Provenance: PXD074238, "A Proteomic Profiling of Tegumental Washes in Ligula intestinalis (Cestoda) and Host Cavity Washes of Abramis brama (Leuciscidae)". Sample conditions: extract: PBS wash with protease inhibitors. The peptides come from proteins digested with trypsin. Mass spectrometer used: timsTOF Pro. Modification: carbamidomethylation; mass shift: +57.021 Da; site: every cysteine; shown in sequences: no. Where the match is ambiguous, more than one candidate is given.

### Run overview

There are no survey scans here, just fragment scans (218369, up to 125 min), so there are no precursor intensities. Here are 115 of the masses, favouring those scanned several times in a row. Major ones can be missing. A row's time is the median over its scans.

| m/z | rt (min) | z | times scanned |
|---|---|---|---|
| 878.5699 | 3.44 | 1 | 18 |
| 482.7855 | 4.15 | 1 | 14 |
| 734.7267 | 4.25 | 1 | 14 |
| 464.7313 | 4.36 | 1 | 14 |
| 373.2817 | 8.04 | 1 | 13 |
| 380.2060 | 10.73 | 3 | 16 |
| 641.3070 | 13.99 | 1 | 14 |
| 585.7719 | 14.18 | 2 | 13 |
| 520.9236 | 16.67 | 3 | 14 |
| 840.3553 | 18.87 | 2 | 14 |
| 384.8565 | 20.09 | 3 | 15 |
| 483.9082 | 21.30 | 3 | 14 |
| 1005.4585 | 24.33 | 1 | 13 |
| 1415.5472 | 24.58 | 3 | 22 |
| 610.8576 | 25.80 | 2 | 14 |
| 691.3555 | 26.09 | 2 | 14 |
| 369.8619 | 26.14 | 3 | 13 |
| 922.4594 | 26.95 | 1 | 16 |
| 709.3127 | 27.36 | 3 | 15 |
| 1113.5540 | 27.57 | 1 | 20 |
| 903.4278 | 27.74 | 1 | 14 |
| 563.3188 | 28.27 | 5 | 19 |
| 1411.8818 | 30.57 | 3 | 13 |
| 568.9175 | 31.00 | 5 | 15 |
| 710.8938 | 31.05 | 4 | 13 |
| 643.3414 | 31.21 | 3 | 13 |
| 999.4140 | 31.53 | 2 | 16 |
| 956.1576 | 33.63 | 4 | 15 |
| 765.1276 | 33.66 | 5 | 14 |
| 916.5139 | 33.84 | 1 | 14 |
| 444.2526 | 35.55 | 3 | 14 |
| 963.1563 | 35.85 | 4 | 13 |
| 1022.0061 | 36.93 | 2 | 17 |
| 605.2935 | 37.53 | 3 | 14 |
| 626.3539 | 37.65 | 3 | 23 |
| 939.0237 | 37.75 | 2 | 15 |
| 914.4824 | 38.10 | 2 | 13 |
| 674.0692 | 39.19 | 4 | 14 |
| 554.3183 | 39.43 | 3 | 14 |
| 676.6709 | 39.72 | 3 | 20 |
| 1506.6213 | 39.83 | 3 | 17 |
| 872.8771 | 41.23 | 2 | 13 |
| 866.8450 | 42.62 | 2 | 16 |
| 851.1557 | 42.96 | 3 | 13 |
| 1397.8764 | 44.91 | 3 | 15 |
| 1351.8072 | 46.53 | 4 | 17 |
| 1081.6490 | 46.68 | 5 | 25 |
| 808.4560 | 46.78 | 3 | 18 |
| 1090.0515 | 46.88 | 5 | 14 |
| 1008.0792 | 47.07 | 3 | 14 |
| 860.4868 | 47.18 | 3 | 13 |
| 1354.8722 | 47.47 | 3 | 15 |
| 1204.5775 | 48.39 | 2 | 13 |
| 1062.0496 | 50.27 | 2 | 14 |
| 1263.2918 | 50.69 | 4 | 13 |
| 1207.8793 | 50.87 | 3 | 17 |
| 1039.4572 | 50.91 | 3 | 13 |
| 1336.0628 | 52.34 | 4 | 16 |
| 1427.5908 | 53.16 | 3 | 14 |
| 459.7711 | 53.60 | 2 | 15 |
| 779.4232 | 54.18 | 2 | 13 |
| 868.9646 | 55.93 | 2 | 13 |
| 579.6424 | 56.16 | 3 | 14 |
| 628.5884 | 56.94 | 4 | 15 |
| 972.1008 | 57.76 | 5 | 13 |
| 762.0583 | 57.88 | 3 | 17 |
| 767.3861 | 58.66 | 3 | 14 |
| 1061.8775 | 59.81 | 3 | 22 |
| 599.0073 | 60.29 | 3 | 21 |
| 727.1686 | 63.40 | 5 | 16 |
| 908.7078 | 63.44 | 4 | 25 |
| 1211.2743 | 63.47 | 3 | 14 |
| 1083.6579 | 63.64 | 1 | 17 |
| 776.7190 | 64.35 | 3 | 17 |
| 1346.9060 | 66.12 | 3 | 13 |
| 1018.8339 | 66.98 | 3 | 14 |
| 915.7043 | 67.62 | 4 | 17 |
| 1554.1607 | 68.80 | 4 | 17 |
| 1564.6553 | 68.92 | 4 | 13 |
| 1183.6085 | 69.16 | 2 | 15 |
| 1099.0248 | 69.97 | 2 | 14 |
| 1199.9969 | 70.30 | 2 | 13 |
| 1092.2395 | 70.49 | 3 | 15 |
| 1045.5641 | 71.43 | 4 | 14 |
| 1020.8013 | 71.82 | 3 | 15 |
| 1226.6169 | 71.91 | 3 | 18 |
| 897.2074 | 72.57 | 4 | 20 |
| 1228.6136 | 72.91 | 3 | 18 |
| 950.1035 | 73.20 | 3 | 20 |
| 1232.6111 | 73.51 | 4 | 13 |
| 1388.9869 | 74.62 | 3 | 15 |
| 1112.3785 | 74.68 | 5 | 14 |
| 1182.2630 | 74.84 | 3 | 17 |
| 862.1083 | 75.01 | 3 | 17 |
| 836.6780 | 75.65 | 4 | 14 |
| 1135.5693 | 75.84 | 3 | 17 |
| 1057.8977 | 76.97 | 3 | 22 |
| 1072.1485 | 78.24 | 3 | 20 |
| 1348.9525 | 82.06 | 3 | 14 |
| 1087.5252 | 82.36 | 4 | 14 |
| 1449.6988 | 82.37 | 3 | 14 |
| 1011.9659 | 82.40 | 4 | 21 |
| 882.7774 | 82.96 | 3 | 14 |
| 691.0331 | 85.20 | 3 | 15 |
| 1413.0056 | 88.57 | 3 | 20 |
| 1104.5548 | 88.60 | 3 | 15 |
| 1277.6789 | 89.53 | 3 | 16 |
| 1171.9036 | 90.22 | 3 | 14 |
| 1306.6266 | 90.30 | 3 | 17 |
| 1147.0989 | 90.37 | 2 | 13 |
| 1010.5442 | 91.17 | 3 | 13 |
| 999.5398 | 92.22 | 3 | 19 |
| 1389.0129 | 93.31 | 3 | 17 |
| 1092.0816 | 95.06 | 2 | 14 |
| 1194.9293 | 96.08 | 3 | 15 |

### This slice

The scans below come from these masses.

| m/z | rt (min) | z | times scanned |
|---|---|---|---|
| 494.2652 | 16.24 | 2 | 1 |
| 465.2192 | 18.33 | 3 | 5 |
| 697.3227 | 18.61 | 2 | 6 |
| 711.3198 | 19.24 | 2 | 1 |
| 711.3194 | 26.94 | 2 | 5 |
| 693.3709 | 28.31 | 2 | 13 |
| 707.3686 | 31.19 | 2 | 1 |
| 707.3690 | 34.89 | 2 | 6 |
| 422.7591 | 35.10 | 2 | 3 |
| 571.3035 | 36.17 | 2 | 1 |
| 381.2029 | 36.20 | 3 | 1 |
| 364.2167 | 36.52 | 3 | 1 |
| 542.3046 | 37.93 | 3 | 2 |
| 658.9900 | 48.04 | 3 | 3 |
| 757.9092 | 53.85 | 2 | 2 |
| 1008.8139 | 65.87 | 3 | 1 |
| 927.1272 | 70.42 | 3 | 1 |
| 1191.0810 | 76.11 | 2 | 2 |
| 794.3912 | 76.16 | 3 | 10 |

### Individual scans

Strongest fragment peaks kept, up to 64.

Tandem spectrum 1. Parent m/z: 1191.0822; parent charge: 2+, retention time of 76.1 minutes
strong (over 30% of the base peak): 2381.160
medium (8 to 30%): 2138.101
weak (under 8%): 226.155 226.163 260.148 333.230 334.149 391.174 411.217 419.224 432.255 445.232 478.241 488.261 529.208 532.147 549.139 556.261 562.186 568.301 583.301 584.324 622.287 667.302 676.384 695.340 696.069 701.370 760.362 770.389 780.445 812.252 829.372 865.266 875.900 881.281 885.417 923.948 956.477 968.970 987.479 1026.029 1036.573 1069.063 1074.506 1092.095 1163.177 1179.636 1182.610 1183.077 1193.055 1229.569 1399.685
Proposed peptide: DEPKPQLEQLTDAFWSYVSK
ID confidence: 0.75
Could also be: anything else [0.25]
Annotation: precursor (2381.160); y5 (583.301); y8 (987.479); b6 (695.340); y16++ (956.477); b18++ (1074.506); y18++ (1069.063)

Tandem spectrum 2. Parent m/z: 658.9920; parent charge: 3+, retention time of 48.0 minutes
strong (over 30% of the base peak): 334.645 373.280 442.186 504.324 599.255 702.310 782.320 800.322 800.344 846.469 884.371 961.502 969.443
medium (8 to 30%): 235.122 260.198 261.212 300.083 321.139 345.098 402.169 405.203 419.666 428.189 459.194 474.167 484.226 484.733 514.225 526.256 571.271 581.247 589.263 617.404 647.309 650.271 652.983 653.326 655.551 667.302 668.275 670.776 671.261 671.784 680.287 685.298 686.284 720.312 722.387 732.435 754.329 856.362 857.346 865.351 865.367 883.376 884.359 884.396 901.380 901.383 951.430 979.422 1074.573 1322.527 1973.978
Proposed peptide: not identified

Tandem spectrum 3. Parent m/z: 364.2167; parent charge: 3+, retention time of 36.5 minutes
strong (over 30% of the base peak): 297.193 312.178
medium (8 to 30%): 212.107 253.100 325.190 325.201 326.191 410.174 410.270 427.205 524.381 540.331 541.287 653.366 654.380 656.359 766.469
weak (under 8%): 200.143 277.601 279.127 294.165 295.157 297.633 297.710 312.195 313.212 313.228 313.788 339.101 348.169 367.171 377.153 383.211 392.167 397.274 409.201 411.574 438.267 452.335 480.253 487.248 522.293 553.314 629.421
Proposed peptide: PGGILIIDHR
ID confidence: 0.98
Annotation: y2 (312.178); a4 (297.193); b3 (212.107); y3 (427.205); b4 (325.190); y3-NH3 (410.174); y5 (653.366); y6 (766.469); y3-H2O (409.201); y2-NH3 (295.157); b5 (438.267)

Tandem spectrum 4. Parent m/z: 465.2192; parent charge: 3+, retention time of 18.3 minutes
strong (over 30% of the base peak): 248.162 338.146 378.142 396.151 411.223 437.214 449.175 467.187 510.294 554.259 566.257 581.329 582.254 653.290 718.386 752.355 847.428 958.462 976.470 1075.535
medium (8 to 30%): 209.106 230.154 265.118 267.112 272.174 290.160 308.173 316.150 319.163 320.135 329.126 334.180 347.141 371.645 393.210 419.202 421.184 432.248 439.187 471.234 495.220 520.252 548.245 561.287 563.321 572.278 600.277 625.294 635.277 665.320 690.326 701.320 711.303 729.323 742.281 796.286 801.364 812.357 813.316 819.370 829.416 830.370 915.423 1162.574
Proposed peptide: ACSVEEHAVYTK
ID confidence: 0.99
Annotation: y11-NH3++ (653.290); y6 (718.386); y5 (581.329); internal EEH (396.151); y8 (976.470); y3 (411.223); internal EEHA (467.187); y4 (510.294); y8-H2O (958.462); y7 (847.428); y2 (248.162); y9 (1075.535); internal EEH-H2O (378.142); internal EHA (338.146); internal EHAV (437.214); y10 (1162.574); internal HAV (308.173); internal HAVY (471.234); internal SVE (316.150); internal VEEH (495.220); internal EHA-H2O (320.135); y3-H2O (393.210); b7 (813.316); y5-H2O (563.321); y7-H2O (829.416)

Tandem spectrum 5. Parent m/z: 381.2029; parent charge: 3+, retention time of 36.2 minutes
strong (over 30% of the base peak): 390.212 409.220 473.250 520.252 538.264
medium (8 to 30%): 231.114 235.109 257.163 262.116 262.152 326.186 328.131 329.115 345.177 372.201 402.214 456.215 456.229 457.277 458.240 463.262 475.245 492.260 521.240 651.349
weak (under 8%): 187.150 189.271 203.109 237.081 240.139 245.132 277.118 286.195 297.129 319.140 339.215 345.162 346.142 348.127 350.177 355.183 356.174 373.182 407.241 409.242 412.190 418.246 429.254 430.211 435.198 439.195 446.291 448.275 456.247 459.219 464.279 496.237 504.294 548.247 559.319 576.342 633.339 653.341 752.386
Proposed peptide: KNFTLEFSR
ID confidence: 0.98
Annotation: y4 (538.264); y3 (409.220); y4-H2O (520.252); b3 (390.212); b4-H2O (473.250); y2 (262.152); b3-H2O (372.201); y5 (651.349); b8-H2O++ (475.245); internal FS (235.109); y4-NH3 (521.240); y6 (752.386); b3-NH3 (373.182); internal EF (277.118); y5-H2O (633.339)

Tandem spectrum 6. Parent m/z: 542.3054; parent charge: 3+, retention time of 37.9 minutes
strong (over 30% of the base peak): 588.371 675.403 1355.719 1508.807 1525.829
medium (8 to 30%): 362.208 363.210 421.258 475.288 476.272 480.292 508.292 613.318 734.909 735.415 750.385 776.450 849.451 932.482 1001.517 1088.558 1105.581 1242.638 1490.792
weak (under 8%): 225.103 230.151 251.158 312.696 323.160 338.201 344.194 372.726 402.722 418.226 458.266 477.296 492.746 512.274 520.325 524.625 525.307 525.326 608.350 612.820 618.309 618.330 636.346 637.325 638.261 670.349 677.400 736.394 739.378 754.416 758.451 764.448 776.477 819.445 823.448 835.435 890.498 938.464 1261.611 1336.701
Proposed peptide: VGLLHSQNTSLINTK
ID confidence: 0.50
Could also be: VGLLHSQNTSLLNTK [0.50]
Annotation, taking the likeliest candidate: y14 (1525.829); y14-NH3 (1508.807); y5 (588.371); y6 (675.403); y12 (1355.719); y11 (1242.638); y11-NH3++ (613.318); b8 (849.451); y4 (475.288); internal GLLH (421.258); y3 (362.208); b7 (735.415); y7 (776.450); b9-H2O (932.482); y10-NH3 (1088.558); y10 (1105.581); y13++ (734.909); y9-NH3 (1001.517); y14-H2O++ (754.416); y3-H2O (344.194); y4-NH3 (458.266); y8 (890.498); b5 (520.325); y11-H2O++ (612.820); y2-H2O (230.151); y6++ (338.201)

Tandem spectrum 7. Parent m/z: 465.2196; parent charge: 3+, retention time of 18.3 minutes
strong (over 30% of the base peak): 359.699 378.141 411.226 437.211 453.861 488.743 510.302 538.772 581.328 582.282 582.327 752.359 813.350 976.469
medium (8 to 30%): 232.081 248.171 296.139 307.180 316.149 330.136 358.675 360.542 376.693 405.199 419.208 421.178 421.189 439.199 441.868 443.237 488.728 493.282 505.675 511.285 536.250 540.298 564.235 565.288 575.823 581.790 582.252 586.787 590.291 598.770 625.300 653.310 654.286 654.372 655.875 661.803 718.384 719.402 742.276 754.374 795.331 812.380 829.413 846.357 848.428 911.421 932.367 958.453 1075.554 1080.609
The same precursor as scan 4 and at about the same time. Recurring here: that scan's y3, y4, y5, y6, y8 and y9.
Proposed peptide: ACSVEEHAVYTK
ID confidence: 0.99
Annotation: y3 (411.226); y6++ (359.699); y8 (976.469); y5 (581.328); y8++ (488.743); y4 (510.302); y10++ (581.790); y8-H2O (958.453); internal SVE (316.149); y11++ (661.803); y7-H2O (829.413); y9 (1075.554); y6 (718.384)

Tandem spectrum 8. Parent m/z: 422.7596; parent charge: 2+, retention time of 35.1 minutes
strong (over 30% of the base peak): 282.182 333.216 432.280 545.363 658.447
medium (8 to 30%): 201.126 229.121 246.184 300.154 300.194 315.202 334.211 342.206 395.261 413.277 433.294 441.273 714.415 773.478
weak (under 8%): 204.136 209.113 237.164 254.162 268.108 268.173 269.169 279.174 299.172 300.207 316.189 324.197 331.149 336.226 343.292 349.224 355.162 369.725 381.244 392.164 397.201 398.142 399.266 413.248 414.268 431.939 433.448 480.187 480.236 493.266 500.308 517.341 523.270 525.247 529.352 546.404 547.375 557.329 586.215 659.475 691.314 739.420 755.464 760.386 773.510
Proposed peptide: ADILVSVK
ID confidence: 0.98
Annotation: y4 (432.280); y5 (545.363); y3 (333.216); y6 (658.447); y7 (773.478); b3 (300.154); y3-H2O (315.202); internal ILVS (413.277); y3-NH3 (316.189); y4-H2O (414.268); y7-H2O (755.464)

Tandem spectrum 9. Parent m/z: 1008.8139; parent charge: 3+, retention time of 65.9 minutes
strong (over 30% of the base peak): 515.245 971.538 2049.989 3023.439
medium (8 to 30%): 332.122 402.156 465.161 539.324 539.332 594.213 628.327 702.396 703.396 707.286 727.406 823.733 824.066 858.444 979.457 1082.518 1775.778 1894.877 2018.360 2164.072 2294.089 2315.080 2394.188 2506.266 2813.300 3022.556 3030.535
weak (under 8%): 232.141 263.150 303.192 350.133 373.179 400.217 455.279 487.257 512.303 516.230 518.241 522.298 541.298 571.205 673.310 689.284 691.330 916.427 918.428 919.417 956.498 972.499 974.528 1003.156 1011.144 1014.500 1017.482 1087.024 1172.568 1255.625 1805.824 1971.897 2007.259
Proposed peptide: SGDAAIVDMIPGKPMCVESFSQYPPLGR selected as M+2
ID confidence: 0.35
Could also be: SGDAAIVEMVPGKPMCVESFSQYPPLGR selected as M+2 [0.30]; SGDAAIVDMIPGKPMCVESFSEYPPLGR selected as M+1 [0.20]
Annotation, taking the likeliest candidate: y18 (2049.989); b6 (515.245); b13++ (628.327); y6 M+1 (703.396); y5 (539.332); y20 (2294.089); y6 (702.396); b5 (402.156); b13 (1255.625); y2 (232.141); y5-NH3 (522.298)

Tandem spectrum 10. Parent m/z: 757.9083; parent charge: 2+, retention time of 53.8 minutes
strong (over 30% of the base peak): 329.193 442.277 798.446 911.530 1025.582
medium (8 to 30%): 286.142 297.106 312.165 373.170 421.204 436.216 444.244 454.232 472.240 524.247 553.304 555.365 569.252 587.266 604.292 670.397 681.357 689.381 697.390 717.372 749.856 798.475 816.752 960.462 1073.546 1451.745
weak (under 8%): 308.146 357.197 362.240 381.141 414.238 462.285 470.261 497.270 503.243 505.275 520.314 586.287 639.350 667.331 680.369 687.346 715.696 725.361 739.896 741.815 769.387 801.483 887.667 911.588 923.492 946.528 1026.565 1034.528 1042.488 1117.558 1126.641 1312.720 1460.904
Proposed peptide: TTTSVNIQDLLPGR
ID confidence: 0.99
Annotation: y3 (329.193); y7 (798.446); y9 (1025.582); y4 (442.277); y8 (911.530); y5 (555.365); b4-H2O (373.170); b3-H2O (286.142); b5-H2O (472.240); b7 (717.372); y3-NH3 (312.165); b6-NH3 (587.266); b10 (1073.546); a7 (689.381); b6 (604.292); b9 (960.462); internal IQDL (470.261); y12 (1312.720); b6-H2O (586.287); internal SVNI (414.238)

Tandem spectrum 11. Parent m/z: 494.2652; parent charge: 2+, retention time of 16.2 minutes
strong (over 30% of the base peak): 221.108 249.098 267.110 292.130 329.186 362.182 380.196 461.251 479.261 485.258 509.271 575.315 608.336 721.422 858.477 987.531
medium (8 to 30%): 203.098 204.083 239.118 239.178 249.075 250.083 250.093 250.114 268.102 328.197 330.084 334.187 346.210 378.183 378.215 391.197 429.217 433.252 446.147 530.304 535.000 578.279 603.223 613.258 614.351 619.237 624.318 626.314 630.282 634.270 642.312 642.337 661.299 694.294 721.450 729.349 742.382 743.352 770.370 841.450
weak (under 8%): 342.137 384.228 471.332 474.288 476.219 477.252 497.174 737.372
Proposed peptide: EHLVYQAK
ID confidence: 0.99
Annotation: y4 (509.271); y6 (721.422); y5 (608.336); b2-H2O (249.098); y7 (858.477); b4-H2O (461.251); b2 (267.110); b3 (380.196); precursor-H2O++ (485.258); b3-H2O (362.182); y3-NH3 (329.186); precursor (987.531); internal YQ (292.130); b4 (479.261); internal VYQ (391.197); y7-NH3 (841.450); a2 (239.118); b5-H2O (624.318); y3 (346.210); y3-H2O (328.197); b6 (770.370); b5 (642.337)

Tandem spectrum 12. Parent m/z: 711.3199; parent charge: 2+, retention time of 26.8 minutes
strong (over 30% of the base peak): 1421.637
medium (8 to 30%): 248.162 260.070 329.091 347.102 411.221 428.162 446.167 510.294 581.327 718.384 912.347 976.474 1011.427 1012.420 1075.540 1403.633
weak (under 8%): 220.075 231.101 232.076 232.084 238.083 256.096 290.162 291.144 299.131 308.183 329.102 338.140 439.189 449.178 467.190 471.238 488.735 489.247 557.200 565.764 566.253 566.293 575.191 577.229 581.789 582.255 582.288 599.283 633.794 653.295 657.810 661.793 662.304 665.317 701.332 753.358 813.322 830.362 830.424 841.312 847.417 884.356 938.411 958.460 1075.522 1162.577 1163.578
Compared with scan 7, the neutral mass is about 27.99 Da heavier. Recurring here: scan 7's y4, y5, y6, y8, y8++, y9, y10++ and y11++.
Proposed peptide: [Formyl]-ACSVEEHAVYTK
ID confidence: 0.90
Annotation: precursor (1421.637); b8 (912.347); y6 (718.384); y8 (976.474); b3-H2O (329.091); y3 (411.221); b3 (347.102); y9 (1075.540); y5 (581.327); y2 (248.162); b4-H2O (428.162); b2 (260.070); y4 (510.294); b4 (446.167); b9 (1011.427); y7 (847.417); a2 (232.076); y10++ M+1 (582.288); internal EEHA (467.190); b7 (841.312); a8 (884.356); b5-H2O (557.200); y11-NH3++ (653.295); y10++ (581.789); a7 (813.322); y10 M+1 (1163.578); y10 (1162.577); y8-H2O (958.460); y11++ (661.793); y8++ (488.735)

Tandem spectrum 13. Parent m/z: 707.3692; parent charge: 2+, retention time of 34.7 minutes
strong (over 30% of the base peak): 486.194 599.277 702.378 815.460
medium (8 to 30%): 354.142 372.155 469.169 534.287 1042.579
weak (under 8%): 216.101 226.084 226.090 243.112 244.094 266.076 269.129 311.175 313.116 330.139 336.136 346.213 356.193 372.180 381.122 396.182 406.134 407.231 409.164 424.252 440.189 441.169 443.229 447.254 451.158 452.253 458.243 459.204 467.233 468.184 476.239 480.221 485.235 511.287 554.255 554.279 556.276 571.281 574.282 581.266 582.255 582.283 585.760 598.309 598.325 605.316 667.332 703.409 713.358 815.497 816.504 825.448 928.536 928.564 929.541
Proposed peptide: [Formyl]-GASQNIIPASTGAAK
ID confidence: 0.85
Could also be: anything else [0.15]
Annotation: y8 (702.378); y9 (815.460); b5 (486.194); b6 (599.277); b4 (372.155); b4-H2O (354.142); y11 (1042.579); b5-NH3 (469.169); y6 (534.287); internal SQN (330.139); y5 (447.254); a6 (571.281); b3 (244.094); b3-H2O (226.084); b6-NH3 (582.255); b5-H2O (468.184); y7 (605.316); y4 (346.213); a3 (216.101); b6-H2O (581.266); internal QNI (356.193); y10 (928.536); internal PASTGA (485.235)

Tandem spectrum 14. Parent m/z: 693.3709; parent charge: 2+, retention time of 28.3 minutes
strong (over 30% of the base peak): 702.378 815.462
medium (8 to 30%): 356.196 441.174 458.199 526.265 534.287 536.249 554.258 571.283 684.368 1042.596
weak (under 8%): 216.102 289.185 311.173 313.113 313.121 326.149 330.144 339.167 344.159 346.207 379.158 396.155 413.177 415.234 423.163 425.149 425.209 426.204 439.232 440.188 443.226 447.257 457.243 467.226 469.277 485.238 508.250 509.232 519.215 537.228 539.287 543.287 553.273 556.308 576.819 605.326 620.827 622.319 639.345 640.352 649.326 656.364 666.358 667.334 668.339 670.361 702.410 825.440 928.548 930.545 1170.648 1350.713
Relative to scan 13, this peptide measures about 28.00 Da lighter. The peaks in common include that scan's y4, y5, y6, y7, y8, y9, y10 and y11. Shifted by that mass: scan 13's b4 to 344.159, b5 to 458.199, b6 to 571.283.
Proposed peptide: GASQNIIPASTGAAK
ID confidence: 0.99
Annotation: y8 (702.378); y9 (815.462); b6 (571.283); b6-NH3 (554.258); b7 (684.368); b5-NH3 (441.174); y11 (1042.596); y6 (534.287); b5 (458.199); y10 (928.548); a6 (543.287); internal SQNI (443.226); y7 (605.326); b4-H2O (326.149); y5 (447.257); internal PASTGA (485.238); b7-NH3 (667.334); y4 (346.207); b6-H2O (553.273); y12-H2O++ (576.819); y13-NH3++ (620.827); b5-H2O (440.188); b7-H2O (666.358); y3 (289.185); internal QNII (469.277); y12 (1170.648); b4 (344.159)

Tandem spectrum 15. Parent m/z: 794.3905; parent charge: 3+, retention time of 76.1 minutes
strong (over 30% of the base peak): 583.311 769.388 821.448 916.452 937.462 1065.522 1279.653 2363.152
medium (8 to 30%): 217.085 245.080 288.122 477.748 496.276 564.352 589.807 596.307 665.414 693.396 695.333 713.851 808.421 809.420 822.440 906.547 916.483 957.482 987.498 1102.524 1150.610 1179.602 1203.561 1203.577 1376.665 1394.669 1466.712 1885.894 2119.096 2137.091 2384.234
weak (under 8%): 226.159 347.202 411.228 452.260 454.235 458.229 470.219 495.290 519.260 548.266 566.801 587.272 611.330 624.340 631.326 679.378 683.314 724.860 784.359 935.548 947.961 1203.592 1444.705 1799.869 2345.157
Proposed peptide: DEPKPQLEQLTDAFWSYVSK
ID confidence: 0.99
Annotation: b9 (1065.522); y6 (769.388); y5 (583.311); y7 (916.452); b8 (937.462); b11 (1279.653); y18 (2137.091); y9 (1102.524); b10++ (589.807); internal PKPQLE (693.396); y4 (496.276); y10 (1203.561); b12 (1394.669); b2 (245.080); b12-H2O (1376.665); y18-H2O (2119.096); a2 (217.085); internal PKPQL (564.352); y8 (987.498); b6 (695.333); b7 (808.421); b16 (1885.894); y12-H2O++ (713.851); internal PQLEQ (596.307); b13-NH3++ (724.860); b11-H2O++ (631.326); y16-NH3++ (947.961); b4 (470.219); y12 (1444.705)

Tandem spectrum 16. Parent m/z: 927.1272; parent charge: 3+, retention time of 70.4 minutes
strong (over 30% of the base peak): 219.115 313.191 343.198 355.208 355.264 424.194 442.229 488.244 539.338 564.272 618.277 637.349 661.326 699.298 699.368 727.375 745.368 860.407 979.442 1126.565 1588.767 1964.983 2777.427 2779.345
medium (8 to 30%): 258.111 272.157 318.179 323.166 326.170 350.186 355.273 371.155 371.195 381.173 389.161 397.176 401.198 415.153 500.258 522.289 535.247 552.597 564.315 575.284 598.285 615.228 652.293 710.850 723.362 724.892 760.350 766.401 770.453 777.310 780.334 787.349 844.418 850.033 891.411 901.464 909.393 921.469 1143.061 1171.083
Proposed peptide: ALQESSEAYLVGLFEDTNLCAIHAK
ID confidence: 0.90
Annotation: b3 (313.191); y6 (699.368); b4 (442.229); y14 (1588.767); y3 (355.208); b9 (979.442); y5 (539.338); b6-H2O (598.285); internal LQE (371.195); y15++ (844.418); y6++ (350.186); y13++ (766.401); precursor-NH3+++ (921.469)

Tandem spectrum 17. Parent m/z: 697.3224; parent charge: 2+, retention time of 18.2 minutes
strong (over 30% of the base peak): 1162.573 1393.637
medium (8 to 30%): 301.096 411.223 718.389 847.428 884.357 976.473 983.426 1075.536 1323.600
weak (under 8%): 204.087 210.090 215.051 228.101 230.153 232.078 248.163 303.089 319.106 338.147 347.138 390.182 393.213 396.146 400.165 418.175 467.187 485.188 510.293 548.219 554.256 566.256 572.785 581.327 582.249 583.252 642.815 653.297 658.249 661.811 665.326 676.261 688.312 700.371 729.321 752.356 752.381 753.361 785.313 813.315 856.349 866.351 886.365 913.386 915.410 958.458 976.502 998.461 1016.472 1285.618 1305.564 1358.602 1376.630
The same neutral mass as scan 4, at another charge and at about the same time. The peaks in common include that scan's y3, y4, y5, y6, y7, y8, y9 and y10.
Proposed peptide: ACSVEEHAVYTK
ID confidence: 0.99
Annotation: precursor (1393.637); y10 (1162.573); y8 (976.473); y3 (411.223); y6 (718.389); y9 (1075.536); y7 (847.428); b9 (983.426); b8 (884.357); b3-H2O (301.096); y5 (581.327); y4 (510.293); y11-NH3 (1305.564); y2 (248.163); b3 (319.106); b4-H2O (400.165); y10-H2O++ (572.785); y11++ (661.811); b7 (813.315); b2 (232.078); y8-H2O (958.458); b6 (676.261); internal CSV (347.138); y11-NH3++ (653.297); y2-H2O (230.153); internal EHA (338.147); b4 (418.175); a4 (390.182); internal EEHA (467.187); y3-H2O (393.213); b6-H2O (658.249); y6-H2O (700.371); b8-H2O (866.351); precursor-H2O++ (688.312)

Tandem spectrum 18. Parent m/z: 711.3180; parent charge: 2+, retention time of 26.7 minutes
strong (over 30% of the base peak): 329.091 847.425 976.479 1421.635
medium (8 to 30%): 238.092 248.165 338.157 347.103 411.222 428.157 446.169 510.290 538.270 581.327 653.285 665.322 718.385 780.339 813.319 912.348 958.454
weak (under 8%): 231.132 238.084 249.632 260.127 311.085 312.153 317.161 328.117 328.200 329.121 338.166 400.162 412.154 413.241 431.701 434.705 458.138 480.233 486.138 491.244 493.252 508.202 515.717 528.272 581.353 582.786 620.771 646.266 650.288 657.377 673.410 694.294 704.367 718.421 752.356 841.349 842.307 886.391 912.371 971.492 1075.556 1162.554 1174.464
Same precursor as scan 12 and at about the same time. The peaks in common include that scan's y3, y4, y5, y6, y7, y8, y9 and y10.
Proposed peptide: [Formyl]-ACSVEEHAVYTK
ID confidence: 0.90
Annotation: precursor (1421.635); y8 (976.479); y7 (847.425); b3-H2O (329.091); b8 (912.348); y3 (411.222); y5 (581.327); b3 (347.103); y2 (248.165); y6 (718.385); y4 (510.290); y9++ (538.270); b4-H2O (428.157); b4 (446.169); y11-NH3++ (653.285); y8-H2O (958.454); y9 (1075.556); y8-NH3++ (480.233); y2-NH3 (231.132); b7-H2O++ (412.154); b10 (1174.464); y10 (1162.554)

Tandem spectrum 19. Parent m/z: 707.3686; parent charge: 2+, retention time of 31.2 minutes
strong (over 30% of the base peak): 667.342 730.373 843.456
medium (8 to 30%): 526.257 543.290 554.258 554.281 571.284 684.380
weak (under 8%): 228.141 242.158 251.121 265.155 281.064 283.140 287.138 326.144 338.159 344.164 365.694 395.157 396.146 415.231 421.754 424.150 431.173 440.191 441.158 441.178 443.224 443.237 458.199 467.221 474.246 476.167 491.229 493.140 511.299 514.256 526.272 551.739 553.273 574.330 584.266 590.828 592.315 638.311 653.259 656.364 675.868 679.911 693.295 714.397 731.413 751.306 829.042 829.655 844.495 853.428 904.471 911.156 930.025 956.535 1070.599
Proposed peptide: GASQNIIPAS[Formyl]TGAAK
ID confidence: 0.25
Could also be: GASQNIIPAST[Formyl]GAAK [0.10]; anything else [0.65]
Annotation, taking the likeliest candidate: y8 (730.373); y9 (843.456); b7-NH3 (667.342); b6 (571.284); b6-NH3 (554.258); b7 (684.380); a6 (543.290); y11 (1070.599); b5 (458.199); b5-NH3 (441.178); b4-H2O (326.144); b5-H2O (440.191); y8++ (365.694); y12-H2O++ (590.828); y10 (956.535); internal SQNI (443.224); b6-H2O (553.273)

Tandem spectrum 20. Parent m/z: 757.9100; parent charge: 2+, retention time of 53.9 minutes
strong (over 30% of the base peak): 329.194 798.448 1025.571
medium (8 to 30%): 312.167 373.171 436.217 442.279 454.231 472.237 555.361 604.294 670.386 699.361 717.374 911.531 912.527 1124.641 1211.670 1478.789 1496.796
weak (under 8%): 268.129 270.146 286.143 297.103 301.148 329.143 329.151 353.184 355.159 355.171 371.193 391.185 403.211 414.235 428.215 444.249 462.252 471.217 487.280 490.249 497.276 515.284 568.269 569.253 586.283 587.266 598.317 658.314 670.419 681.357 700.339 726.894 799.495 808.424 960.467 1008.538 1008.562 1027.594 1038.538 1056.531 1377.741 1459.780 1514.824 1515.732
The same precursor as scan 10 and at about the same time. Shared peaks include scan 10's b7, b9, y3, y4, y5, y7, y8 and y9.
Proposed peptide: TTTSVNIQDLLPGR
ID confidence: 0.99
Annotation: y3 (329.194); y9 (1025.571); y7 (798.448); b4-H2O (373.171); y6 (670.386); y5 (555.361); y4 (442.279); y10 (1124.641); b5-H2O (472.237); y11 (1211.670); y8 (911.531); b7 (717.374); b7-H2O (699.361); y3-NH3 (312.167); b6 (604.294); b5 (490.249); b6-NH3 (587.266); precursor (1514.824); b6-H2O (586.283); b3-H2O (286.143); b4 (391.185); internal NIQD (471.217); y9-NH3 (1008.538); b9 (960.467); b7-NH3 (700.339); b10-NH3 (1056.531); internal SVNI (414.235)

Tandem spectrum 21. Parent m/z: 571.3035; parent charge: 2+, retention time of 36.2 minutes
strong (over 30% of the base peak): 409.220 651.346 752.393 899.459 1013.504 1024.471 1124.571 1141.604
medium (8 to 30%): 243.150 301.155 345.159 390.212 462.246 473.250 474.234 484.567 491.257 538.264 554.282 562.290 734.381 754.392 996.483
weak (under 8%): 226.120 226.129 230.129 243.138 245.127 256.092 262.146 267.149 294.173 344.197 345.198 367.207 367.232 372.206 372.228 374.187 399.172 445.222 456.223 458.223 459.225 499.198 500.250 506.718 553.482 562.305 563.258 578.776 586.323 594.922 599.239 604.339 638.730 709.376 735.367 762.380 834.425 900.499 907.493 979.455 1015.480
The same neutral mass as scan 5, at another charge and at about the same time. The peaks in common include scan 5's b3, y2, y3, y4, y5 and y6.
Proposed peptide: KNFTLEFSR
ID confidence: 0.99
Annotation: precursor (1141.604); y7 (899.459); y5 (651.346); y8 (1013.504); y6 (752.393); y3 (409.220); y4 (538.264); b3 (390.212); b4 (491.257); y8-NH3 (996.483); y6-H2O (734.381); b4-H2O (473.250); b4-NH3 (474.234); precursor-H2O++ (562.305); y6-NH3 (735.367); b5-H2O (586.323); b2-NH3 (226.120); y2 (262.146); b3-H2O (372.206); b5 (604.339); y2-NH3 (245.127)

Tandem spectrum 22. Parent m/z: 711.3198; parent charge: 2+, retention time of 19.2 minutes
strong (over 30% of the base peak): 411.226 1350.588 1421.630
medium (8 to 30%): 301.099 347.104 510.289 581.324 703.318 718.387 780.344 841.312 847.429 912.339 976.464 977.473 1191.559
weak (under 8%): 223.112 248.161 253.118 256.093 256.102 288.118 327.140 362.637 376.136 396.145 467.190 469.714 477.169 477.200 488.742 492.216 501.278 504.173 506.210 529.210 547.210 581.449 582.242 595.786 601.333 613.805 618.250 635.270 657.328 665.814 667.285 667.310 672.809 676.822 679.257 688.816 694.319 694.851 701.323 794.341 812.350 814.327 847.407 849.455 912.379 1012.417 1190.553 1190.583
The same precursor as scan 12, but 8 min earlier. A modification may sit on another residue here, which would move the fragments between the two sites. The peaks in common include scan 12's y2, y3, y4, y5, y6, y7, y8 and y8++.
Proposed peptide: ACS[Formyl]VEEHAVYTK
ID confidence: 0.75
Could also be: [Formyl]-ACSVEEHAVYTK [0.10]
Annotation, taking the likeliest candidate: precursor (1421.630); y3 (411.226); y11 (1350.588); y5 (581.324); y7 (847.429); y6 (718.387); b8 (912.339); y4 (510.289); b7 (841.312); b3 (347.104); y8 (976.464); internal EEHA (467.190); y2 (248.161); y10++ (595.786); b9++ (506.210); y10 (1190.583); y8++ (488.742); y11-NH3++ (667.285); internal CS[Formyl]VE (504.173)

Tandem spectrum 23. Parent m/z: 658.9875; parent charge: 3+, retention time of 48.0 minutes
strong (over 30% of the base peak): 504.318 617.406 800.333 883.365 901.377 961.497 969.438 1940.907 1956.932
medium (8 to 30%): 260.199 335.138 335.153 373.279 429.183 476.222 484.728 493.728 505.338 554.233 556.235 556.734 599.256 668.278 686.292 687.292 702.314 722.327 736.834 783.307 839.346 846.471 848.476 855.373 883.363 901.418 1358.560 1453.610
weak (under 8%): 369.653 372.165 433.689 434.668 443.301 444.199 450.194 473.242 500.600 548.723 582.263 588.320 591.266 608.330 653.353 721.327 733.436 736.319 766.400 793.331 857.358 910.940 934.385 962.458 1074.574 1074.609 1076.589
Proposed peptide: not identified

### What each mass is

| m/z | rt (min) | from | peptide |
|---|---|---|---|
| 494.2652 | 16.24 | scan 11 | EHLVYQAK |
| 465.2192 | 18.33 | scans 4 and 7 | ACSVEEHAVYTK |
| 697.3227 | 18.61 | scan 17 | ACSVEEHAVYTK |
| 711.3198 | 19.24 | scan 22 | ACS[Formyl]VEEHAVYTK (site uncertain) |
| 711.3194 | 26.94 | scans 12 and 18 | [Formyl]-ACSVEEHAVYTK |
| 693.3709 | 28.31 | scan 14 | GASQNIIPASTGAAK |
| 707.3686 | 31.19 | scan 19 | GASQNIIPAS[Formyl]TGAAK (only a guess) |
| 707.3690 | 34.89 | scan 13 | [Formyl]-GASQNIIPASTGAAK |
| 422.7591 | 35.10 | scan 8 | ADILVSVK |
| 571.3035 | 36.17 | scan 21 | KNFTLEFSR |
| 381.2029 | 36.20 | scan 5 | KNFTLEFSR |
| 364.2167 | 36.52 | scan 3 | PGGILIIDHR |
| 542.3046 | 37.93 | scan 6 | VGLLHSQNTSLINTK (I or L uncertain) |
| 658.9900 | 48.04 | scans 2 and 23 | unknown |
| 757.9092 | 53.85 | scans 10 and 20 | TTTSVNIQDLLPGR |
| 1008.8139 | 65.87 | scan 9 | SGDAAIVDMIPGKPMCVESFSQYPPLGR selected as M+2 (only a guess) |
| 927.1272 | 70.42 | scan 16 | ALQESSEAYLVGLFEDTNLCAIHAK |
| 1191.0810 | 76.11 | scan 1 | DEPKPQLEQLTDAFWSYVSK (uncertain) |
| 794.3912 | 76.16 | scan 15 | DEPKPQLEQLTDAFWSYVSK |